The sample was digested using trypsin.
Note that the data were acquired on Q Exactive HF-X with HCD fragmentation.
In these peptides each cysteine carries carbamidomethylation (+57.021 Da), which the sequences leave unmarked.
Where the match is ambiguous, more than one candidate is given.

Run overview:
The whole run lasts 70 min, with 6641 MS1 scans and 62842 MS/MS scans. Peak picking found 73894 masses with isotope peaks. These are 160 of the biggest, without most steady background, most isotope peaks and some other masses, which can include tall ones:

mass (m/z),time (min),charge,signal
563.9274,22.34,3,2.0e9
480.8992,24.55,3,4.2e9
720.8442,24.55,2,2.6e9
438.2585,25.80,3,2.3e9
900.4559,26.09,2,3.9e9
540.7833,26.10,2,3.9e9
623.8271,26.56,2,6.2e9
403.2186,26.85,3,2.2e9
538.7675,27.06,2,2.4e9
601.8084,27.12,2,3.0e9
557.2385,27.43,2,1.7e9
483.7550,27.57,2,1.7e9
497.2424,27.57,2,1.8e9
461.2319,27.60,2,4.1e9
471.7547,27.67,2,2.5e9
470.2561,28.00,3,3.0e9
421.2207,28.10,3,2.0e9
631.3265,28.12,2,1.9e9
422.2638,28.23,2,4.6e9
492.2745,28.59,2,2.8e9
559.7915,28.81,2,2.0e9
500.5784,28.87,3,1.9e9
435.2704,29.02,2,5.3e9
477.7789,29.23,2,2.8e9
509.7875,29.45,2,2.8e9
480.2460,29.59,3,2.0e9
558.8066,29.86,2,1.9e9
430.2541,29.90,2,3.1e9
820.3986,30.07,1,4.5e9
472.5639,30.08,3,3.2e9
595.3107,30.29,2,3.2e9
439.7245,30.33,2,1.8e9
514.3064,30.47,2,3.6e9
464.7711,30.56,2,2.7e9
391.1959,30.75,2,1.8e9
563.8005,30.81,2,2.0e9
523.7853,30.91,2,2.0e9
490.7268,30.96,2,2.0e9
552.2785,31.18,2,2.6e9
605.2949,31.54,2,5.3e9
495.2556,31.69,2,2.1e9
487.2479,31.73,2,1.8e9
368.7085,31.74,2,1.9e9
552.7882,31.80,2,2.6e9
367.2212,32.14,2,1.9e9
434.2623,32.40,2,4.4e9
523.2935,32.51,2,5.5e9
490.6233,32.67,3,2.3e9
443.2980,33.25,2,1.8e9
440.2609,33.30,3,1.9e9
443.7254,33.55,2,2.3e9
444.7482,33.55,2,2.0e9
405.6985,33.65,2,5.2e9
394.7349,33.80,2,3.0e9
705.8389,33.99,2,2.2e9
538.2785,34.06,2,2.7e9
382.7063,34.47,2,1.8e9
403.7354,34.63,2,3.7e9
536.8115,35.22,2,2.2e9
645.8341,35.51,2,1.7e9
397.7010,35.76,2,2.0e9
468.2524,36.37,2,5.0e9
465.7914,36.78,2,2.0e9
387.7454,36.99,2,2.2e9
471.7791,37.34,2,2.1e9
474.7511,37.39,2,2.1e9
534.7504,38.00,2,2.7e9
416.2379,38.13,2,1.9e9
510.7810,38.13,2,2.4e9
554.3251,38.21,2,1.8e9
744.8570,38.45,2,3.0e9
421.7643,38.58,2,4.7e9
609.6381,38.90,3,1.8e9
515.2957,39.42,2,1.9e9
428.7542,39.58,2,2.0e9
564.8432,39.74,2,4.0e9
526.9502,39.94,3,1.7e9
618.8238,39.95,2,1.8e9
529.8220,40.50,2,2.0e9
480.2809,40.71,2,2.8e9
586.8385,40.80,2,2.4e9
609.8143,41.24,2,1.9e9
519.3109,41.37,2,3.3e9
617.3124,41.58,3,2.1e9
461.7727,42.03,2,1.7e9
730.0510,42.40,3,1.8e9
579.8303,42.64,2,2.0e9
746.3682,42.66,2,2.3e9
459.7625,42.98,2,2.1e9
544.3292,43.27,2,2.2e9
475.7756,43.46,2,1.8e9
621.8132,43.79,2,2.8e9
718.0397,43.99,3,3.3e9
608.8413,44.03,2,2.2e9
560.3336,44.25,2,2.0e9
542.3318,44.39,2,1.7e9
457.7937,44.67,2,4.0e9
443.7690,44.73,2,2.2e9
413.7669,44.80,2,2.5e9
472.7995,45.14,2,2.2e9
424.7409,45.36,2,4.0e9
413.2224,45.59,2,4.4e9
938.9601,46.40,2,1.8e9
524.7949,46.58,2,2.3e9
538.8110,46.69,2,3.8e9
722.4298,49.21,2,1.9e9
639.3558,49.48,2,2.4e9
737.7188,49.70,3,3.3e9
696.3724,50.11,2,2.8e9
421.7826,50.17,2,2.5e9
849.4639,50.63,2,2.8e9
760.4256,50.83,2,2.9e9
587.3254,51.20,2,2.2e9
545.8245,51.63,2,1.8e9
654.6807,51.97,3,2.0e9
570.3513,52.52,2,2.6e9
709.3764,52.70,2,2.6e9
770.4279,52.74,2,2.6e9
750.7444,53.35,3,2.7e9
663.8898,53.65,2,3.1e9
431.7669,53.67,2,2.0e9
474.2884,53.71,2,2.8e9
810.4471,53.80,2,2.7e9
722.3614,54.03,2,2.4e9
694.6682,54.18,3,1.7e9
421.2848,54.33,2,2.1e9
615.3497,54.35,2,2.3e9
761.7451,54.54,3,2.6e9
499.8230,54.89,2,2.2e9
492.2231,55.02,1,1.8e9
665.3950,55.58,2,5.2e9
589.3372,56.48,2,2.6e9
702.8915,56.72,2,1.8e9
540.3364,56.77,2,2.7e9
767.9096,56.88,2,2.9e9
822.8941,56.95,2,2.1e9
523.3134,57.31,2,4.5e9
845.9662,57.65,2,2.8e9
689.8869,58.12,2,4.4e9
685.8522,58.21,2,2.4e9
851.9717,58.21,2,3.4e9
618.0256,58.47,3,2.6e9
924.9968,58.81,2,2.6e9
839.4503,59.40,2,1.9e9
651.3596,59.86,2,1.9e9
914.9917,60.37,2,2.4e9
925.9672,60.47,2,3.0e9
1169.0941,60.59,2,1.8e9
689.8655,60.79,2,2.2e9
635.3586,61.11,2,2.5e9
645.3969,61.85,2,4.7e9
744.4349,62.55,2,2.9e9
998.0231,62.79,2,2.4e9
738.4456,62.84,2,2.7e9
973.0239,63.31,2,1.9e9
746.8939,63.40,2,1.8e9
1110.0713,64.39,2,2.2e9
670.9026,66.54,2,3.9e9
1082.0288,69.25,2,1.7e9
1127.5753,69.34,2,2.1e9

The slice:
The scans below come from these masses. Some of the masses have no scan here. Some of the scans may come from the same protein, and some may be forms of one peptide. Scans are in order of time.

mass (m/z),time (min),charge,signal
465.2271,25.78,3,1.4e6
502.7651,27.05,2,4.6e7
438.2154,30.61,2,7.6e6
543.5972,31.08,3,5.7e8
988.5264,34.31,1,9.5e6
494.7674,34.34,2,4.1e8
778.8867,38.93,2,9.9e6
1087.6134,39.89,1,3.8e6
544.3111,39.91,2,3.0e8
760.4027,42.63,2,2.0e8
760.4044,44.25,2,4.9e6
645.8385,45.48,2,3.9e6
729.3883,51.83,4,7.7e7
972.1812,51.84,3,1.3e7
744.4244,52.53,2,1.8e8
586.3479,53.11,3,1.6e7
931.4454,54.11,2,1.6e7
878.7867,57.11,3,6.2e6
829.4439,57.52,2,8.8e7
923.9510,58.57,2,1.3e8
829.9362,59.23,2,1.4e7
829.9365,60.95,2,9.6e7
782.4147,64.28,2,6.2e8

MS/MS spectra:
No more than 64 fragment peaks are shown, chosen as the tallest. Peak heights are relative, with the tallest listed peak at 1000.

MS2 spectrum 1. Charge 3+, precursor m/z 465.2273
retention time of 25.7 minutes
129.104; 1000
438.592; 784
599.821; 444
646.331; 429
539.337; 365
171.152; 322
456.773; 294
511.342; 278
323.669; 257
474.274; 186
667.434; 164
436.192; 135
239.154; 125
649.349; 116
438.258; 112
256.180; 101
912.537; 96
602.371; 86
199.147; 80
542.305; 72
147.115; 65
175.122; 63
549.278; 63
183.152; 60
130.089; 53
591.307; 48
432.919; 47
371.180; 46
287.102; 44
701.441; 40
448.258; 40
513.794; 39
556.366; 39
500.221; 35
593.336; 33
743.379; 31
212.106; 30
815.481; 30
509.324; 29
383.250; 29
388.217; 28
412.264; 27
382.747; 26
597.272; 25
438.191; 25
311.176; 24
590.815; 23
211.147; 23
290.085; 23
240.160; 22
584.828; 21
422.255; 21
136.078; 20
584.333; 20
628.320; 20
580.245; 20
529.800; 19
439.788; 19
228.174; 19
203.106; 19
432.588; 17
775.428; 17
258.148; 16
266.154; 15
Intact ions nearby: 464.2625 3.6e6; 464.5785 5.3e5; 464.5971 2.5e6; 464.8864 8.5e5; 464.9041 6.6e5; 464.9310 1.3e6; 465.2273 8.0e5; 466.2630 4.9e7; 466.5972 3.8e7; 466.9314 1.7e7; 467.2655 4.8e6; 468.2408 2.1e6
Possible identities: unknown

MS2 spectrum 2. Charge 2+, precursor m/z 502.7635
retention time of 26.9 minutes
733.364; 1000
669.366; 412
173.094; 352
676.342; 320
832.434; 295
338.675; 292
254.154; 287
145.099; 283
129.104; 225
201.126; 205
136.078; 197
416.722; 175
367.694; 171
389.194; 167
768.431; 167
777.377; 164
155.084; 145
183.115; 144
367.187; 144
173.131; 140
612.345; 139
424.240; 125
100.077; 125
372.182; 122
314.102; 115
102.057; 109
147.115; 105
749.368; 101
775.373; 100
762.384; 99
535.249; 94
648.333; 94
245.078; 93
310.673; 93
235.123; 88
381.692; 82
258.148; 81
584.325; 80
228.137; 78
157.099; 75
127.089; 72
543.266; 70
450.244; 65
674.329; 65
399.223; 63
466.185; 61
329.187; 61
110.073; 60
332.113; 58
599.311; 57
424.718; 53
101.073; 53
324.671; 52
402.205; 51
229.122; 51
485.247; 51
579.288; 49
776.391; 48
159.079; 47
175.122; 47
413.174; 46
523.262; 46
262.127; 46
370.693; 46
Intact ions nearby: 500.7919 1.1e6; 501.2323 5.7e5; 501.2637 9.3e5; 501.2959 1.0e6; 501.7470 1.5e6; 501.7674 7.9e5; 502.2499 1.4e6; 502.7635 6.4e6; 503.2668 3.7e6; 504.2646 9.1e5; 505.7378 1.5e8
Possible identities:
1) ATVGPEM[+15.9949]GVK | 99%
Peak assignments: 147.115 y1+, 450.244 y4+, 579.288 y5+, 676.342 y6+, 338.675 y6++, 733.364 y7+, 367.187 y7++, 832.434 y8+, 416.722 y8++, 173.094 b2+, 329.187 b4+, 129.104 y1-H2O+, 612.345 y6-CH4SO+, 669.366 y7-CH4SO+, 768.431 y8-CH4SO+, 155.084 b2-H2O+, 254.154 b3-H2O+, 145.099 a2+, 157.099 internal VG, 173.131 internal TV-CO, 183.115 internal TV-H2O, 201.126 internal TV, 258.148 internal TVG, 102.057 imm E

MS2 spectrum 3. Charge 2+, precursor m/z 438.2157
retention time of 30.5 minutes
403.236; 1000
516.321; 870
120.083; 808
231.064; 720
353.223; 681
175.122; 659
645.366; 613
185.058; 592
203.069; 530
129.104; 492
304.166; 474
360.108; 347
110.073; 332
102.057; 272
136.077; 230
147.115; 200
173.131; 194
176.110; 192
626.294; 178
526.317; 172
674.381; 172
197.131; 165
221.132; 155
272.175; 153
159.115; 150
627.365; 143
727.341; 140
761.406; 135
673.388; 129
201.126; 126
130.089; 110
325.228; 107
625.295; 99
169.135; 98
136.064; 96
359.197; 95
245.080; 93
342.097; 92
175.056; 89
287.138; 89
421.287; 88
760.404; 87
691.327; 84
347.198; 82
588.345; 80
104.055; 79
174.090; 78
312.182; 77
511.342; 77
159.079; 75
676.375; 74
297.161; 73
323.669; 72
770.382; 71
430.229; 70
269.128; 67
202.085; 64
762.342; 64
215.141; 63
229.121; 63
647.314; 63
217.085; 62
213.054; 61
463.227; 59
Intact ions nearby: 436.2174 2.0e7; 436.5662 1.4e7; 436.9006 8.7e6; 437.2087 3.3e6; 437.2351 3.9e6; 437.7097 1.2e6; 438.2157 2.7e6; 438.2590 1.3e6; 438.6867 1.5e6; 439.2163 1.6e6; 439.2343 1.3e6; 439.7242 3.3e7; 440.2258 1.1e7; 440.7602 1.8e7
Possible identities:
1) DDELVER | 99%
Peak assignments: 175.122 y1+, 304.166 y2+, 403.236 y3+, 516.321 y4+, 645.366 y5+, 231.064 b2+, 360.108 b3+, 287.138 y2-NH3+, 213.054 b2-H2O+, 342.097 b3-H2O+, 203.069 a2+, 102.057 imm E

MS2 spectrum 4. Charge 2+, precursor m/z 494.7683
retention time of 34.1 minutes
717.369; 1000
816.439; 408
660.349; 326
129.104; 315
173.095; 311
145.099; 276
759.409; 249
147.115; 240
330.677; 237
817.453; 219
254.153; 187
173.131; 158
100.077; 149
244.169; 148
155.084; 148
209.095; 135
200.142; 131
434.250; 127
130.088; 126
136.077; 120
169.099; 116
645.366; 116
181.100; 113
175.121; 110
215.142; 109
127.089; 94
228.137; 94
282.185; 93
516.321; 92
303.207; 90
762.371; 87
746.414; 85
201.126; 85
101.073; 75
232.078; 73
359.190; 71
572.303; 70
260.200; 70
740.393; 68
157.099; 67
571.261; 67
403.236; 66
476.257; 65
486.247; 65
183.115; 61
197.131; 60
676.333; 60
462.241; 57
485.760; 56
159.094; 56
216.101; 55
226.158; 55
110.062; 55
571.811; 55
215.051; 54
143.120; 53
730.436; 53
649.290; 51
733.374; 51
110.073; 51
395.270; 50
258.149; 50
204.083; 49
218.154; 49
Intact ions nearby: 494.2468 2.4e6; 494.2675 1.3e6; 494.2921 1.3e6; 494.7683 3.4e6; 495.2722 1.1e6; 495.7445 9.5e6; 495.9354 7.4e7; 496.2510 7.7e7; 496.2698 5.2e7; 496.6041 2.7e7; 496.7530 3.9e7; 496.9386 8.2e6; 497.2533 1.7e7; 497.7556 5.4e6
Compared with scan 2, this peptide measures about 15.99 Da lighter. The peaks in common include scan 2's b2+ and y1+. Moved by the same mass, divided by the ion's charge: scan 2's y4+ to 434.250, y6+ to 660.349, y6++ to 330.677, y7+ to 717.369, y7++ to 359.190.
Possible identities:
1) ATVGPEMGVK | 99%
Peak assignments: 147.115 y1+, 303.207 y3+, 434.250 y4+, 660.349 y6+, 330.677 y6++, 717.369 y7+, 359.190 y7++, 816.439 y8+, 173.095 b2+, 129.104 y1-H2O+, 130.088 y1-NH3+, 155.084 b2-H2O+, 254.153 b3-H2O+, 145.099 a2+, 244.169 a3+, 485.760 precursor-H2O++, 157.099 internal VG, 173.131 internal TV-CO, 183.115 internal TV-H2O, 201.126 internal TV, 258.149 internal TVG

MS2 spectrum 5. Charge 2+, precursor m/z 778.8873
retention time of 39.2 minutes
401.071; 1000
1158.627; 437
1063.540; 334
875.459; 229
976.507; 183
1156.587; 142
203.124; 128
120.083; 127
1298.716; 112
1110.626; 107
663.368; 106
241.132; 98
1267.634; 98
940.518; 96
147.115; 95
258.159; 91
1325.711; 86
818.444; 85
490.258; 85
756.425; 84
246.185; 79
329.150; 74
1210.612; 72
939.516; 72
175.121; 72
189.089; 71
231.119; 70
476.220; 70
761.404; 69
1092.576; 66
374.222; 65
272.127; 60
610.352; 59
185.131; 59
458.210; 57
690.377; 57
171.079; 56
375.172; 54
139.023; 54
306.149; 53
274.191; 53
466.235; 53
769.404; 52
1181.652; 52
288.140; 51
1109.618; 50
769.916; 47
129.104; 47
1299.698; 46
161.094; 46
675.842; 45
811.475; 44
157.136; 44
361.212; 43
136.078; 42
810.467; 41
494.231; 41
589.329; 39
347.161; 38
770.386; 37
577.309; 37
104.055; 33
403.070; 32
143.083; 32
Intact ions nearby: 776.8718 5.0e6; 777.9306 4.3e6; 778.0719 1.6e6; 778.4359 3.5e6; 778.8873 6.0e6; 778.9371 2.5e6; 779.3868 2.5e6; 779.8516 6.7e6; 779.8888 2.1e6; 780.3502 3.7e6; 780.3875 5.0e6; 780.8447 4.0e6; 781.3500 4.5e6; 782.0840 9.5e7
Possible identities:
1) TSTGFSTGGATVEDVK | 99%
Peak assignments: 147.115 y1+, 246.185 y2+, 361.212 y3+, 490.258 y4+, 589.329 y5+, 690.377 y6+, 818.444 y8+, 875.459 y9+, 976.507 y10+, 1063.540 y11+, 1210.612 y12+, 1267.634 y13+, 189.089 b2+, 347.161 b4+, 494.231 b5+, 129.104 y1-H2O+, 675.842 y14-H2O++, 171.079 b2-H2O+, 272.127 b3-H2O+, 329.150 b4-H2O+, 476.220 b5-H2O+, 161.094 a2+, 466.235 a5+, 288.140 internal TGF-H2O, 306.149 internal TGF, 120.083 imm F

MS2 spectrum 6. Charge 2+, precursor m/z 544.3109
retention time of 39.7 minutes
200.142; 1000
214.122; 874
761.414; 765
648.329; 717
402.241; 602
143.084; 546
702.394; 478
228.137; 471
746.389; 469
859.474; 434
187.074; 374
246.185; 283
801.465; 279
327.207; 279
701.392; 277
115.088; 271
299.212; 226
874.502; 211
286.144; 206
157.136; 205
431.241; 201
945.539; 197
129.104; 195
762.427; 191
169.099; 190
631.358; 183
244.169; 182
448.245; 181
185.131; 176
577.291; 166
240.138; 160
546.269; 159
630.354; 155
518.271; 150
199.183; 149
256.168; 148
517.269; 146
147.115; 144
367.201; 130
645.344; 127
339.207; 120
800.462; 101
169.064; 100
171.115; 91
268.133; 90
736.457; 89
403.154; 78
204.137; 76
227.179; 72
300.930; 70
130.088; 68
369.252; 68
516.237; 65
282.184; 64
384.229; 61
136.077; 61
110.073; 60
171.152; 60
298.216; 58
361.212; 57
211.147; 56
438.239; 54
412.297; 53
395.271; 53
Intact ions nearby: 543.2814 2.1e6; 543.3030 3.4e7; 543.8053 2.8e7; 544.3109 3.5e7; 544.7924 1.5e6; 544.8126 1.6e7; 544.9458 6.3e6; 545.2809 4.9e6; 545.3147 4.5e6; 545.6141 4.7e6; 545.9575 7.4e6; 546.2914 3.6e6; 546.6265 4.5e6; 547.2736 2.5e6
Possible identities:
1) AAALLAESDVK | 99%
Peak assignments: 147.115 y1+, 246.185 y2+, 361.212 y3+, 448.245 y4+, 577.291 y5+, 648.329 y6+, 761.414 y7+, 874.502 y8+, 945.539 y9+, 143.084 b2+, 214.122 b3+, 327.207 b4+, 129.104 y1-H2O+, 130.088 y1-NH3+, 115.088 a2+, 299.212 a4+, 256.168 internal AAL, 298.216 internal ALL, 369.252 internal AALL, 403.154 internal AESD

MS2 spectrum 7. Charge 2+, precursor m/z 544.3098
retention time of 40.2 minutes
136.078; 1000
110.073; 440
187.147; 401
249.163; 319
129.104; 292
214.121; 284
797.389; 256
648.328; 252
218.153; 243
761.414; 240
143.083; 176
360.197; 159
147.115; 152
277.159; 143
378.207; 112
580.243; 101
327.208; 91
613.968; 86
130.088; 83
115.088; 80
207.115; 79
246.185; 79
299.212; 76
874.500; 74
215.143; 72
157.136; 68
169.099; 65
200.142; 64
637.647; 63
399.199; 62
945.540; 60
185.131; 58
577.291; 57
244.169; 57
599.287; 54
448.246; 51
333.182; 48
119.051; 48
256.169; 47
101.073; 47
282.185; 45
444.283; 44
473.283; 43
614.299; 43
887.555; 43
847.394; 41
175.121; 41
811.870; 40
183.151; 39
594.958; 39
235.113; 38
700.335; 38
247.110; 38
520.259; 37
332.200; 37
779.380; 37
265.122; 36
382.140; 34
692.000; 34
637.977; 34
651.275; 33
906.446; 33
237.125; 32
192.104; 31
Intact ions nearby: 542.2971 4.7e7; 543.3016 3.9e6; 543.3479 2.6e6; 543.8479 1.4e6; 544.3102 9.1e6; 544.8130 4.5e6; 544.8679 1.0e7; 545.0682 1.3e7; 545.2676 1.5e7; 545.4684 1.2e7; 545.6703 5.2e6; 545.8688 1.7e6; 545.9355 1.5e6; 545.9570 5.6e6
The same precursor as scan 6 and at about the same time. Shared peaks include scan 6's y1+, y2+, y4+, y5+, y6+, y7+, y8+ and y9+.
Possible identities:
1) AAALLAESDVK | 99%
Peak assignments: 147.115 y1+, 246.185 y2+, 448.246 y4+, 577.291 y5+, 648.328 y6+, 761.414 y7+, 874.500 y8+, 945.540 y9+, 143.083 b2+, 214.121 b3+, 327.208 b4+, 129.104 y1-H2O+, 130.088 y1-NH3+, 115.088 a2+, 299.212 a4+, 256.169 internal AAL

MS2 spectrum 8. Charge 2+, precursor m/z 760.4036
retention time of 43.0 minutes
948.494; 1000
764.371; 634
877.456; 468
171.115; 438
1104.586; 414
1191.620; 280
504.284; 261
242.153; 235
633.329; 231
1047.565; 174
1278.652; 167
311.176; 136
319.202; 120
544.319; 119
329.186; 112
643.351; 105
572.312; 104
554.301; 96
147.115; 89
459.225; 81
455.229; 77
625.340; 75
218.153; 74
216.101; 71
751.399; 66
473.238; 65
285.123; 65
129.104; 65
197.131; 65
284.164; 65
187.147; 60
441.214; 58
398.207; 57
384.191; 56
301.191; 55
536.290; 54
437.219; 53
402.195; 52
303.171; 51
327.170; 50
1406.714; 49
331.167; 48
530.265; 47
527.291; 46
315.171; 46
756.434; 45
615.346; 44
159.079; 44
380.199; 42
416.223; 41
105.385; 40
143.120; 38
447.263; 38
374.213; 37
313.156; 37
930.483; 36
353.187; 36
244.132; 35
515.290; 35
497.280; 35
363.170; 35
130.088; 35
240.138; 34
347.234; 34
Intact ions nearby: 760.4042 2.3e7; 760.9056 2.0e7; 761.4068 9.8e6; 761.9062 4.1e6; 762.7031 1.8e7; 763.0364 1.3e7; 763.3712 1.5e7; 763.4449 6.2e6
Possible identities:
1) LGASSGVAIMEGQTAK | 99%
Peak assignments: 147.115 y1+, 218.153 y2+, 319.202 y3+, 447.263 y4+, 504.284 y5+, 633.329 y6+, 764.371 y7+, 877.456 y8+, 948.494 y9+, 1047.565 y10+, 1104.586 y11+, 1191.620 y12+, 1278.652 y13+, 1406.714 y15+, 171.115 b2+, 242.153 b3+, 329.186 b4+, 416.223 b5+, 473.238 b6+, 572.312 b7+, 643.351 b8+, 756.434 b9+, 129.104 y1-H2O+, 130.088 y1-NH3+, 301.191 y3-H2O+, 930.483 y9-H2O+, 311.176 b4-H2O+, 398.207 b5-H2O+, 455.229 b6-H2O+, 554.301 b7-H2O+, 625.340 b8-H2O+, 143.120 a2+, 544.319 a7+, 751.399 precursor-H2O++, 159.079 internal AS, 216.101 internal GAS, 244.132 internal SGV, 315.171 internal SGVA, 331.167 internal SSGV

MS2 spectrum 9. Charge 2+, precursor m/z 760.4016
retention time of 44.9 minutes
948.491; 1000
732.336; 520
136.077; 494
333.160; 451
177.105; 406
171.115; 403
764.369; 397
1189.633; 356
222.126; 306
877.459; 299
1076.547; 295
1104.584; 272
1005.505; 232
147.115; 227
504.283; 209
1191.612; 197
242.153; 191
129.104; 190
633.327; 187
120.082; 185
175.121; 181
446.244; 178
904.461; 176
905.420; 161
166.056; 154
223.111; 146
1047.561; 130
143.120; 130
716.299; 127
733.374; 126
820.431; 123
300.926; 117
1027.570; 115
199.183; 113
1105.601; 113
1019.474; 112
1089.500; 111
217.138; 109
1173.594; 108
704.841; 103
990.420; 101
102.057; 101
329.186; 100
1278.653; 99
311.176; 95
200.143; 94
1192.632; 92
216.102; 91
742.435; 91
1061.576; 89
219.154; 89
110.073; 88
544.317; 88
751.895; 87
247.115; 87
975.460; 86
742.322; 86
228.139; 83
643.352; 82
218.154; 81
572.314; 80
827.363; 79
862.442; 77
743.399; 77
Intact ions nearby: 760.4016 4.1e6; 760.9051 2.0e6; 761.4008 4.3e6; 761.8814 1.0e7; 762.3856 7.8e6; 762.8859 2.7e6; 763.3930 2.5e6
The same precursor as scan 8, but 2 min later. Shared peaks include scan 8's y6+, y7+, y8+, y9+, y10+, y11+, y12+ and y13+.
Possible identities:
1) LGASSGVAIMEGQTAK | 99%
Peak assignments: 147.115 y1+, 218.154 y2+, 504.283 y5+, 633.327 y6+, 764.369 y7+, 877.459 y8+, 948.491 y9+, 1047.561 y10+, 1104.584 y11+, 1191.612 y12+, 1278.653 y13+, 171.115 b2+, 242.153 b3+, 329.186 b4+, 572.314 b7+, 643.352 b8+, 129.104 y1-H2O+, 200.143 y2-H2O+, 1173.594 y12-H2O+, 311.176 b4-H2O+, 143.120 a2+, 544.317 a7+, 751.895 precursor-NH3++, 216.102 internal GAS, 228.139 internal GVA, 102.057 imm E

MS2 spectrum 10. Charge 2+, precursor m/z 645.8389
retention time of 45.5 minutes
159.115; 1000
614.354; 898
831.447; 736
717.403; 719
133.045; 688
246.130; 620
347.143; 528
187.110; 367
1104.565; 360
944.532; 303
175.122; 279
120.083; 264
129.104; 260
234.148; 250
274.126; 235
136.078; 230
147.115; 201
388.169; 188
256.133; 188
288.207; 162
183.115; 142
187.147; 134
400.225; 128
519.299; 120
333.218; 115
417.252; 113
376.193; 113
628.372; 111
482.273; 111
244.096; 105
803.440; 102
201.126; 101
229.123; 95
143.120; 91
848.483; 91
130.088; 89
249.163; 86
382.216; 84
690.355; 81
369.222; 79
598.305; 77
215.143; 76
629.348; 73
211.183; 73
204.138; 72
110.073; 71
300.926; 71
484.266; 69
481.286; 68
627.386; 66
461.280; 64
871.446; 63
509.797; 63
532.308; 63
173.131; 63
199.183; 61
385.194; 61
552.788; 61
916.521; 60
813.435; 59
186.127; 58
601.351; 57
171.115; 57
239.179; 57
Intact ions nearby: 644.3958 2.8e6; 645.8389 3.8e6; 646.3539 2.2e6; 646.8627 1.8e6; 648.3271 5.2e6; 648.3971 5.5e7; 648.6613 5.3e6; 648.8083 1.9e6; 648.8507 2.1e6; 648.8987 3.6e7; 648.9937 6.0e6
Possible identities:
1) SVCINPTWVSK | 99%
Peak assignments: 147.115 y1+, 234.148 y2+, 333.218 y3+, 519.299 y4+, 717.403 y6+, 831.447 y7+, 944.532 y8+, 1104.565 y9+, 552.788 y9++, 187.110 b2+, 347.143 b3+, 129.104 y1-H2O+, 130.088 y1-NH3+, 813.435 y7-H2O+, 159.115 a2+, 246.130 internal CI-CO, 274.126 internal CI, 385.194 internal PTW, 388.169 internal CIN, 133.045 imm C(cam)

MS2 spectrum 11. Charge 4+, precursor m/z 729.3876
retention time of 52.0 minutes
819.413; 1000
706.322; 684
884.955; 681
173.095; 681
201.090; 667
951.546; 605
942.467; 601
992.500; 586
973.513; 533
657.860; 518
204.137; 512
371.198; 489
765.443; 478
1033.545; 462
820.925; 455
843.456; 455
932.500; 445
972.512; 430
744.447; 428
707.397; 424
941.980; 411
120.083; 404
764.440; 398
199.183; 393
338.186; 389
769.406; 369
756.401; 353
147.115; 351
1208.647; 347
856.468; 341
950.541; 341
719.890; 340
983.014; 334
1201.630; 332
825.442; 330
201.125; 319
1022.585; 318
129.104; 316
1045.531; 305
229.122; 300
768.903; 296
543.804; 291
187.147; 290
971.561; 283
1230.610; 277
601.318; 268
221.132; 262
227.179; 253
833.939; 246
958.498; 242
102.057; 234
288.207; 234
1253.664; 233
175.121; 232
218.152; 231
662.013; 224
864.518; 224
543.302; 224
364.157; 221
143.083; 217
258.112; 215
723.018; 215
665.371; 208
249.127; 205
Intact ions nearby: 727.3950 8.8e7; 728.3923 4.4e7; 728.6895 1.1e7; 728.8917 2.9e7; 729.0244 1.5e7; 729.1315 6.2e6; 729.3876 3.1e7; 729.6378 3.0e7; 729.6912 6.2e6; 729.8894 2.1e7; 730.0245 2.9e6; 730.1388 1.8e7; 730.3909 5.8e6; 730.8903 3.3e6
Possible identities:
1) YIDHTLLKPEATEEQITILCQEAAK | 90%
Peak assignments: 147.115 y1+, 218.152 y2+, 706.322 y6+, 819.413 y7+, 932.500 y8+, 1033.545 y9+, 856.468 b7+, 756.401 b13++, 820.925 b14++, 884.955 b15++, 129.104 y1-H2O+, 201.125 y2-NH3+, 1253.664 y22-NH3++, 983.014 b17-H2O++, 371.198 internal EQI, 102.057 imm E
Apparently also in the isolation window: FTDAASVVIVDYR (2+, m/z 728.39): 175.121 y1+, 249.127 b2+, 338.186 y2+, 364.157 b3+, 665.371 y5+, 764.440 y6+, 950.541 y8+

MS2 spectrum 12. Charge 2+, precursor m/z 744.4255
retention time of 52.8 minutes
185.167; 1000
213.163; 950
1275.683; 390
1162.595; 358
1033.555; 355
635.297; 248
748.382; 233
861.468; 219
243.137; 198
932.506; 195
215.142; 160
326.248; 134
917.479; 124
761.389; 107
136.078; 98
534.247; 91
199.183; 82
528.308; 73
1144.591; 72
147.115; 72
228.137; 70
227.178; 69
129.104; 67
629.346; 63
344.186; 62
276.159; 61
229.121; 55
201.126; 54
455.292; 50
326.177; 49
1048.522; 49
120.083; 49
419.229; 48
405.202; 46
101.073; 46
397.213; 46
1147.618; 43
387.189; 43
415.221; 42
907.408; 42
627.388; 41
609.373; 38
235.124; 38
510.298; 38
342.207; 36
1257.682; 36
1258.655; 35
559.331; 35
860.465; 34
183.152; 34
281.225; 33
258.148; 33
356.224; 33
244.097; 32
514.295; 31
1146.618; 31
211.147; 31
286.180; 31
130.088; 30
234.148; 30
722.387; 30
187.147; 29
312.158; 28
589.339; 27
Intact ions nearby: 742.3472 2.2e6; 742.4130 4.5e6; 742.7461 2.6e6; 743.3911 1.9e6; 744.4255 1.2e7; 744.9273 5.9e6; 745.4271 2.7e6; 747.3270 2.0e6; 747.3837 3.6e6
Possible identities:
1) VIIETALLTEEEK | 99%
Peak assignments: 147.115 y1+, 276.159 y2+, 405.202 y3+, 534.247 y4+, 635.297 y5+, 748.382 y6+, 861.468 y7+, 932.506 y8+, 1033.555 y9+, 1162.595 y10+, 1275.683 y11+, 213.163 b2+, 326.248 b3+, 455.292 b4+, 129.104 y1-H2O+, 130.088 y1-NH3+, 258.148 y2-H2O+, 387.189 y3-H2O+, 1144.591 y10-H2O+, 1257.682 y11-H2O+, 1258.655 y11-NH3+, 629.346 y11-H2O++, 609.373 b6-H2O+, 185.167 a2+, 187.147 internal LT-CO, 199.183 internal II-CO, 215.142 internal LT, 227.178 internal II, 243.137 internal IE, 286.180 internal TAL, 326.177 internal IET-H2O, 344.186 internal IET, 356.224 internal IIE, 415.221 internal IETA

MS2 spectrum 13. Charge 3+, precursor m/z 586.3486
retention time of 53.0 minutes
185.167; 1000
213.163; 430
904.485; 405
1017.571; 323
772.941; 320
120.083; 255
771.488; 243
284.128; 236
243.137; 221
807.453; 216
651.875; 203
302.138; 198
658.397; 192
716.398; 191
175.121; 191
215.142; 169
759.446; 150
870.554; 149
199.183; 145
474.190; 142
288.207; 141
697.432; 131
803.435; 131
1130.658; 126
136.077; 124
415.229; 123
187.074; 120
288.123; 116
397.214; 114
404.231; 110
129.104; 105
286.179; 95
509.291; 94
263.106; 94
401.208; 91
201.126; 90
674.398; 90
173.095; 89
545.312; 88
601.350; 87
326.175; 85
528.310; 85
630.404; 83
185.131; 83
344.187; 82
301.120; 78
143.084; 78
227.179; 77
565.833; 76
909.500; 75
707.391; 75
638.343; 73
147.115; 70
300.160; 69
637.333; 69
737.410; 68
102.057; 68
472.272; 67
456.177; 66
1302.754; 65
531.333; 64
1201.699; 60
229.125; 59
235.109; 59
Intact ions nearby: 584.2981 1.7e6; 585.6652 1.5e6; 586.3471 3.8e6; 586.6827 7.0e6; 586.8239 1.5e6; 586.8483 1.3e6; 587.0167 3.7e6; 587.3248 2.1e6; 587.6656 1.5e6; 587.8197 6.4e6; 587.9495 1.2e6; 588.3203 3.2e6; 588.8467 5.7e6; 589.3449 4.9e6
Relative to scan 12, the neutral mass is about 269.19 Da heavier. Recurring here: scan 12's b2+. Shifted by that mass: scan 12's y3+ to 674.398 (y5+ here), y4+ to 803.435 (y6+ here), y5+ to 904.485 (y7+ here), y6+ to 1017.571 (y8+ here), y7+ to 1130.658 (y9+ here).
Possible identities:
1) VIIETALLTEEEKIR | 99%
Peak assignments: 175.121 y1+, 288.207 y2+, 674.398 y5+, 803.435 y6+, 904.485 y7+, 1017.571 y8+, 509.291 y8++, 1130.658 y9+, 565.833 y9++, 1201.699 y10+, 601.350 y10++, 1302.754 y11+, 651.875 y11++, 716.398 y12++, 772.941 y13++, 213.163 b2+, 707.391 y12-H2O++, 185.167 a2+, 173.095 internal TA, 185.131 internal AL, 199.183 internal II-CO, 215.142 internal LT, 227.179 internal II, 243.137 internal IE, 284.128 internal ETA-H2O, 286.179 internal TAL, 302.138 internal ETA, 326.175 internal IET-H2O, 344.187 internal IET, 102.057 imm E

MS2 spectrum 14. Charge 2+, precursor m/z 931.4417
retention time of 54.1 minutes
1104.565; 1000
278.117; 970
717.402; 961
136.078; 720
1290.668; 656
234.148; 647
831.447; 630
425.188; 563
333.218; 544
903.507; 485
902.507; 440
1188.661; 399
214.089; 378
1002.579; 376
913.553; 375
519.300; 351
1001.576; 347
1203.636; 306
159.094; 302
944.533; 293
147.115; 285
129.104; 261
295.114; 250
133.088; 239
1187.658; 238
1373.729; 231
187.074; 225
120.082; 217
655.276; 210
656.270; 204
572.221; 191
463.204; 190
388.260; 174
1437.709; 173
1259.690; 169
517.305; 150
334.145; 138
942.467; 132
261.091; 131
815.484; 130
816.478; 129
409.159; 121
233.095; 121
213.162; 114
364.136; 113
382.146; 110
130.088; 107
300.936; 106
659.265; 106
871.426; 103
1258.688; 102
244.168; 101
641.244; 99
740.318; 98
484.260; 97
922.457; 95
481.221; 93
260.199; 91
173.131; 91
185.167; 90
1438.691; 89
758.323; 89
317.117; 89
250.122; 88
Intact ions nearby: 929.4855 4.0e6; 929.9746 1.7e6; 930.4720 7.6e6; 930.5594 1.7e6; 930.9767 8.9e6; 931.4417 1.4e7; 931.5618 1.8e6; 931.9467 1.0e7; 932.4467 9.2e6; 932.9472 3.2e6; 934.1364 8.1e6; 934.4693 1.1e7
Compared with scan 10, the neutral mass is about 571.21 Da heavier. The peaks in common include scan 10's y1+, y2+, y3+, y4+, y6+, y7+, y8+ and y9+. Shifted by that mass: that scan's b2+ to 758.323 (b6+ here).
Possible identities:
1) YNFM[+15.9949]SVCINPTWVSK | 90%
Peak assignments: 147.115 y1+, 234.148 y2+, 333.218 y3+, 519.300 y4+, 717.402 y6+, 831.447 y7+, 944.533 y8+, 1104.565 y9+, 1203.636 y10+, 1290.668 y11+, 1437.709 y12+, 278.117 b2+, 425.188 b3+, 572.221 b4+, 659.265 b5+, 758.323 b6+, 129.104 y1-H2O+, 130.088 y1-NH3+, 261.091 b2-NH3+, 641.244 b5-H2O+, 740.318 b6-H2O+, 250.122 a2+, 295.114 internal FM[+15.9949], 334.145 internal M[+15.9949]SV, 364.136 internal FM[+15.9949]S-H2O, 382.146 internal FM[+15.9949]S, 409.159 internal NFM[+15.9949], 481.221 internal FM[+15.9949]SV, 484.260 internal PTWV, 120.082 imm F, 136.078 imm Y, 159.094 imm W
Apparently also in the isolation window: EAGETNAWVSGQIEGALK (2+, m/z 930.47): 260.199 y2+, 388.260 y4+, 517.305 y5+, 902.507 y9+, 1001.576 y10+, 1187.658 y11+

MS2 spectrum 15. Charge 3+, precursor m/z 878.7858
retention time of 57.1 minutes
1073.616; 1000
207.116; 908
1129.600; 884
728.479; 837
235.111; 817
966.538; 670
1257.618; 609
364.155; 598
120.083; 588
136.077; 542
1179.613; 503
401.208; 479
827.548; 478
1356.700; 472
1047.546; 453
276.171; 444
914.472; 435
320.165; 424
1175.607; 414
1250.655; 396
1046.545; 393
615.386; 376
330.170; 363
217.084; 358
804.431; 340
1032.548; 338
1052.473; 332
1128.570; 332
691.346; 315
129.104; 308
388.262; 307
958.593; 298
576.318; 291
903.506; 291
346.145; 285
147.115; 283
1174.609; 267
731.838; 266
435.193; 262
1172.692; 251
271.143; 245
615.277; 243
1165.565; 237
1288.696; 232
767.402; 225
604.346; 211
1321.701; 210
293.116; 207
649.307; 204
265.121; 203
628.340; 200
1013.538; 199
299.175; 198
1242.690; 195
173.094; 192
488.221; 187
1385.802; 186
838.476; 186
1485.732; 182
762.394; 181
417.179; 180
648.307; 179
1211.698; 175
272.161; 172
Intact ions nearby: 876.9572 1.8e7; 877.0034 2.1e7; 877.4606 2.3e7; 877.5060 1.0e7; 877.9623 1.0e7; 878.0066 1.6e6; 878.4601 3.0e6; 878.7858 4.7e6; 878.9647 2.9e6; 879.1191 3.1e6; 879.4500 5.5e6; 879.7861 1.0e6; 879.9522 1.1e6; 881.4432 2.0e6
Possible identities:
1) AYEANDAIKN[+0.9840]GANEVDMVINIGALK | 60%
2) AYEANDAIKNGAN[+0.9840]EVDMVINIGALK | 10%
3) AYEAN[+0.9840]DAIKNGANEVDMVINIGALK | 10%
Peak assignments for the leading candidate: 147.115 y1+, 388.262 y4+, 615.386 y6+, 728.479 y7+, 827.548 y8+, 958.593 y9+, 1073.616 y10+, 1172.692 y11+, 235.111 b2+, 364.155 b3+, 435.193 b4+, 731.838 b14++, 129.104 y1-H2O+, 346.145 b3-H2O+, 417.179 b4-H2O+, 207.116 a2+, 136.077 imm Y

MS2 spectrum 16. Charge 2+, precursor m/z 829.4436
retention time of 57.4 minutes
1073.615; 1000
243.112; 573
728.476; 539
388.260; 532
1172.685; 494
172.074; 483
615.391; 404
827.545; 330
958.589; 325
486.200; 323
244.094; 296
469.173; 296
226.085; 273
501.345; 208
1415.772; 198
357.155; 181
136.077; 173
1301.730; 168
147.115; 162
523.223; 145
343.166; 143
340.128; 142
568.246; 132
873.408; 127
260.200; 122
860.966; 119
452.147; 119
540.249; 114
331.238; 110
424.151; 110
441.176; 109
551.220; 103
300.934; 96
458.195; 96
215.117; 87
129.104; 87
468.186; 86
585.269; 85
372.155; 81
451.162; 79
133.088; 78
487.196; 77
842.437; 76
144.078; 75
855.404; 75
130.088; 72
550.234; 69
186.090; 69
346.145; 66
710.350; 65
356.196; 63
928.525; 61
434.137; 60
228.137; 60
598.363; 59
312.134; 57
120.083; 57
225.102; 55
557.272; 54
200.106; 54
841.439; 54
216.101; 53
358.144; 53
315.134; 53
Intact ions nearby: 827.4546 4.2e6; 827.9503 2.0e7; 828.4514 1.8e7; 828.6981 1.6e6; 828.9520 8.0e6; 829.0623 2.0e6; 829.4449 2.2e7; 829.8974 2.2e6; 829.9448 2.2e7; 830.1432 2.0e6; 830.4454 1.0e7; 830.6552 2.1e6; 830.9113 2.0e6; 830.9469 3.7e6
Possible identities:
1) NGANEVDMVINIGALK | 99%
Peak assignments: 147.115 y1+, 260.200 y2+, 331.238 y3+, 388.260 y4+, 501.345 y5+, 615.391 y6+, 728.476 y7+, 827.545 y8+, 958.589 y9+, 1073.615 y10+, 1172.685 y11+, 1301.730 y12+, 1415.772 y13+, 172.074 b2+, 243.112 b3+, 357.155 b4+, 486.200 b5+, 585.269 b6+, 129.104 y1-H2O+, 130.088 y1-NH3+, 598.363 y6-NH3+, 225.102 b3-H2O+, 226.085 b3-NH3+, 340.128 b4-NH3+, 468.186 b5-H2O+, 469.173 b5-NH3+, 568.246 b6-NH3+, 144.078 a2+, 215.117 a3+, 557.272 a6+, 186.090 internal AN, 216.101 internal NE-CO, 228.137 internal IN, 244.094 internal NE, 315.134 internal ANE, 343.166 internal NEV, 346.145 internal VDM, 356.196 internal NIGA, 372.155 internal GANE, 458.195 internal NEVD

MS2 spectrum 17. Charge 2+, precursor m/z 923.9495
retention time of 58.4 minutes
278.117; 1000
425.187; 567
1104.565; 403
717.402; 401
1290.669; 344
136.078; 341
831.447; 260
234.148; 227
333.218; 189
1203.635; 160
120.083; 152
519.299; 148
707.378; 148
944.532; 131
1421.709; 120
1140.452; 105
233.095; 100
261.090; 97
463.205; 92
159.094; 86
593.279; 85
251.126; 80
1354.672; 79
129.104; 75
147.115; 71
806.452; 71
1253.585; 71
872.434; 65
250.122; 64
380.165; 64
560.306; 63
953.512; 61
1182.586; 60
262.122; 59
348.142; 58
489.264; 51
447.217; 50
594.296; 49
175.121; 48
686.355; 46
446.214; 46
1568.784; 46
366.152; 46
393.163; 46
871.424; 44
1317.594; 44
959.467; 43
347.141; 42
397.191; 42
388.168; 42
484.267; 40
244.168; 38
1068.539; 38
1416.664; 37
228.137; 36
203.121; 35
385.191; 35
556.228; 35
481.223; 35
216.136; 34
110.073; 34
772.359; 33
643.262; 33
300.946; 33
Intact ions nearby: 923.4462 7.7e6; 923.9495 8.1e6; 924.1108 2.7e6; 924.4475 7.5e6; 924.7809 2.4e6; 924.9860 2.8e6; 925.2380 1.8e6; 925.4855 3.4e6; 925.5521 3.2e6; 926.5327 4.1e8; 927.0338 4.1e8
Possible identities:
1) YNFMSVCINPTWVSK as its M+1 isotope | 99%
Peak assignments: 147.115 y1+, 234.148 y2+, 333.218 y3+, 519.299 y4+, 717.402 y6+, 831.447 y7+, 944.532 y8+, 1104.565 y9+, 1203.635 y10+, 1290.669 y11+, 1421.709 y12+, 1568.784 y13+, 278.117 b2+, 425.187 b3+, 556.228 b4+, 643.262 b5+, 129.104 y1-H2O+, 216.136 y2-H2O+, 261.090 b2-NH3+, 250.122 a2+, 397.191 a3+, 228.137 internal IN, 262.122 internal NF, 347.141 internal SVC, 348.142 internal FMS-H2O, 366.152 internal FMS, 385.191 internal PTW, 388.168 internal CIN, 393.163 internal NFM, 120.083 imm F, 136.078 imm Y, 159.094 imm W

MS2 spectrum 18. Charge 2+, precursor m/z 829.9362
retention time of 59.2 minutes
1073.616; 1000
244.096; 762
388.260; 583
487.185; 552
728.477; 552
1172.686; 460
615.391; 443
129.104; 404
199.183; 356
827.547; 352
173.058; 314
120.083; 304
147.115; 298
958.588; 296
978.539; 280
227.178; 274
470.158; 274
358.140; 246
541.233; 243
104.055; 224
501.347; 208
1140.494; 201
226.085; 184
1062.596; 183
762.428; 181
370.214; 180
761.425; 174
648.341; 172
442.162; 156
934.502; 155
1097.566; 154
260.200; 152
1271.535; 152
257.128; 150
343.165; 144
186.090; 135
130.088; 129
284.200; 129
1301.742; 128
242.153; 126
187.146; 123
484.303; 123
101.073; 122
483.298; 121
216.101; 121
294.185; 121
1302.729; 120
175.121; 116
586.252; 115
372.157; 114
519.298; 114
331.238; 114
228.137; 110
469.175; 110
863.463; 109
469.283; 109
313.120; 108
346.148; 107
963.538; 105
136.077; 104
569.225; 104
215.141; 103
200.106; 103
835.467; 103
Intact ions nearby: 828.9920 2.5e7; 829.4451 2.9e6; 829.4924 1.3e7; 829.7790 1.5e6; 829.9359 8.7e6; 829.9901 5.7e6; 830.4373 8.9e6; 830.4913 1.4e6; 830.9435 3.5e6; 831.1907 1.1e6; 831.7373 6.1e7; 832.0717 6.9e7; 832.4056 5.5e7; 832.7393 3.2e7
Compared with scan 16, the neutral mass is about 0.99 Da heavier. The peaks in common include scan 16's y5+, y6+, y7+, y8+, y9+, y10+, y11+ and y12+. Moved by the same mass: that scan's b2+ to 173.058, b3+ to 244.096, b4+ to 358.140, b5+ to 487.185, b6+ to 586.252.
Possible identities:
1) N[+0.9840]GANEVDMVINIGALK | 98%
Peak assignments: 147.115 y1+, 260.200 y2+, 331.238 y3+, 388.260 y4+, 501.347 y5+, 615.391 y6+, 728.477 y7+, 827.547 y8+, 958.588 y9+, 1073.616 y10+, 1172.686 y11+, 1301.742 y12+, 173.058 b2+, 244.096 b3+, 358.140 b4+, 487.185 b5+, 586.252 b6+, 129.104 y1-H2O+, 130.088 y1-NH3+, 226.085 b3-H2O+, 469.175 b5-H2O+, 470.158 b5-NH3+, 569.225 b6-NH3+, 216.101 a3+, 186.090 internal AN, 228.137 internal IN, 242.153 internal IGA, 343.165 internal NEV, 346.148 internal VDM, 372.157 internal GANE, 104.055 imm M

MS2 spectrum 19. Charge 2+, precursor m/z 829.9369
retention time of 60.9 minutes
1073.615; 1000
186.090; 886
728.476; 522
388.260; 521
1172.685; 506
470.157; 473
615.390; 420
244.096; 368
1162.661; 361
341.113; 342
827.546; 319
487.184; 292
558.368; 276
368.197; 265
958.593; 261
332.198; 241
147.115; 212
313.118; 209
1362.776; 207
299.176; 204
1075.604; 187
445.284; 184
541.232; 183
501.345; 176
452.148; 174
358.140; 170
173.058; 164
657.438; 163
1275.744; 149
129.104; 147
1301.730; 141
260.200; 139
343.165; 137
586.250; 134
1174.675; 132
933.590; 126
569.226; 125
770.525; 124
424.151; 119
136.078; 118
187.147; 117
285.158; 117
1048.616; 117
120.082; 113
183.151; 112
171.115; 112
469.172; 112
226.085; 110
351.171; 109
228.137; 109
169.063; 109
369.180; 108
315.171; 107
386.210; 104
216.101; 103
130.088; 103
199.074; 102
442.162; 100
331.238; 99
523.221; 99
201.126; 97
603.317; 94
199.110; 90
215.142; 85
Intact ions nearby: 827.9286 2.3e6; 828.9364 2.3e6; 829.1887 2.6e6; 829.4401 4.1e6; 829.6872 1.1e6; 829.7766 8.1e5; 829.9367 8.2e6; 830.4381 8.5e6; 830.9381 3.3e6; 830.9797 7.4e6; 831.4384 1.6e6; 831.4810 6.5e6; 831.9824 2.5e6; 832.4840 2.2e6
The same precursor as scan 18, but 2 min later. Shared peaks include that scan's y5+, y6+, y7+, y8+, y9+, y10+, y11+ and y12+.
Possible identities:
1) N[+0.9840]GANEVDMVINIGALK | 90%
Peak assignments: 147.115 y1+, 260.200 y2+, 331.238 y3+, 388.260 y4+, 501.345 y5+, 615.390 y6+, 728.476 y7+, 827.546 y8+, 958.593 y9+, 1073.615 y10+, 1172.685 y11+, 1301.730 y12+, 173.058 b2+, 244.096 b3+, 358.140 b4+, 487.184 b5+, 586.250 b6+, 129.104 y1-H2O+, 130.088 y1-NH3+, 226.085 b3-H2O+, 341.113 b4-NH3+, 469.172 b5-H2O+, 470.157 b5-NH3+, 569.226 b6-NH3+, 216.101 a3+, 171.115 internal IG, 186.090 internal AN, 228.137 internal IN, 285.158 internal NIG, 343.165 internal NEV

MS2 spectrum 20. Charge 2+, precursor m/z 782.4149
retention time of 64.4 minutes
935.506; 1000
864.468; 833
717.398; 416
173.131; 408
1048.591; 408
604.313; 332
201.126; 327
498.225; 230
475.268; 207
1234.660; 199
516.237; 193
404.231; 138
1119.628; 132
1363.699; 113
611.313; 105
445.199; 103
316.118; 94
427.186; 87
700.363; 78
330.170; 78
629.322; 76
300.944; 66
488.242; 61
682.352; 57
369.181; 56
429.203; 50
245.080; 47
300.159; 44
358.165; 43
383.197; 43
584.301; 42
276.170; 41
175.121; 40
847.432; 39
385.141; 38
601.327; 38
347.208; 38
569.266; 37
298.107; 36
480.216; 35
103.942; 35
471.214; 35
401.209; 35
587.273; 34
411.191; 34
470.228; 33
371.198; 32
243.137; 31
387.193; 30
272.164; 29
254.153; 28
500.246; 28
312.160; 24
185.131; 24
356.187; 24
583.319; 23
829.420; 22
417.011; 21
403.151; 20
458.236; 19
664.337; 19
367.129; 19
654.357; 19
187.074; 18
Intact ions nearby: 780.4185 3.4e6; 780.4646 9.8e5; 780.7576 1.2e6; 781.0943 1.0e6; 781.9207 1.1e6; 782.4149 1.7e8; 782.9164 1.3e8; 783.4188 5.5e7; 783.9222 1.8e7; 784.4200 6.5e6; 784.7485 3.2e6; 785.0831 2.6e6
Possible identities:
1) SLEDALAFIEAGATR | 99%
Peak assignments: 175.121 y1+, 276.170 y2+, 347.208 y3+, 404.231 y4+, 475.268 y5+, 604.313 y6+, 717.398 y7+, 864.468 y8+, 935.506 y9+, 1048.591 y10+, 1119.628 y11+, 1234.660 y12+, 1363.699 y13+, 682.352 y13++, 201.126 b2+, 330.170 b3+, 445.199 b4+, 516.237 b5+, 629.322 b6+, 700.363 b7+, 847.432 b8+, 312.160 b3-H2O+, 427.186 b4-H2O+, 498.225 b5-H2O+, 611.313 b6-H2O+, 829.420 b8-H2O+, 173.131 a2+, 488.242 a5+, 601.327 a6+, 185.131 internal AL, 187.074 internal DA, 243.137 internal LE, 245.080 internal ED, 298.107 internal EDA-H2O, 300.159 internal DAL, 316.118 internal EDA, 358.165 internal LED, 371.198 internal DALA, 429.203 internal LEDA

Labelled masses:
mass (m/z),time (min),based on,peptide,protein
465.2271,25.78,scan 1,unknown,-
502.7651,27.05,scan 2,ATVGPEM[+15.9949]GVK,deoC
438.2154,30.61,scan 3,DDELVER,deoC
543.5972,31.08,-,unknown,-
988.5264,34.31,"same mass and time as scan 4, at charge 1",ATVGPEMGVK,deoC
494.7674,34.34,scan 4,ATVGPEMGVK,deoC
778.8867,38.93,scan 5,TSTGFSTGGATVEDVK,deoC
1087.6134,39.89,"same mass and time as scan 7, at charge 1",AAALLAESDVK,deoC
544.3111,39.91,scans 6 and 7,AAALLAESDVK,deoC
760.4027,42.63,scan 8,LGASSGVAIMEGQTAK,deoC
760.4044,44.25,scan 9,LGASSGVAIMEGQTAK,deoC
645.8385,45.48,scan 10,SVCINPTWVSK,deoC
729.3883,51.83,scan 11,YIDHTLLKPEATEEQITILCQEAAK,deoC
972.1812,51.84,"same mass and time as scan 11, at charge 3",YIDHTLLKPEATEEQITILCQEAAK,deoC
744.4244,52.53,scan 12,VIIETALLTEEEK,deoC
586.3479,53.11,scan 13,VIIETALLTEEEKIR,deoC
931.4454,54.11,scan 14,YNFM[+15.9949]SVCINPTWVSK,deoC
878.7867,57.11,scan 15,AYEANDAIKN[+0.9840]GANEVDMVINIGALK (uncertain),"deoC, if the peptide is right"
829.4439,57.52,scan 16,NGANEVDMVINIGALK,deoC
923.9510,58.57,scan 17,YNFMSVCINPTWVSK as its M+1 isotope,deoC
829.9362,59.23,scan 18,N[+0.9840]GANEVDMVINIGALK,deoC
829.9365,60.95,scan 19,N[+0.9840]GANEVDMVINIGALK,deoC
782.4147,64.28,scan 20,SLEDALAFIEAGATR,deoC

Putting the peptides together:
- Scans 2, 3, 4, 5, 6, 7, 8, 9, 10, 11, 12, 13, 14, 16, 17, 18, 19 and 20: 12 peptides of Deoxyribose-phosphate aldolase (deoC, A0AAW9JNJ1). These scans cover residues 8-58, 85-100, 103-109, 126-140, 155-170, 174-183 and 190-220 of its 223 residues. Scan 15 may belong here too.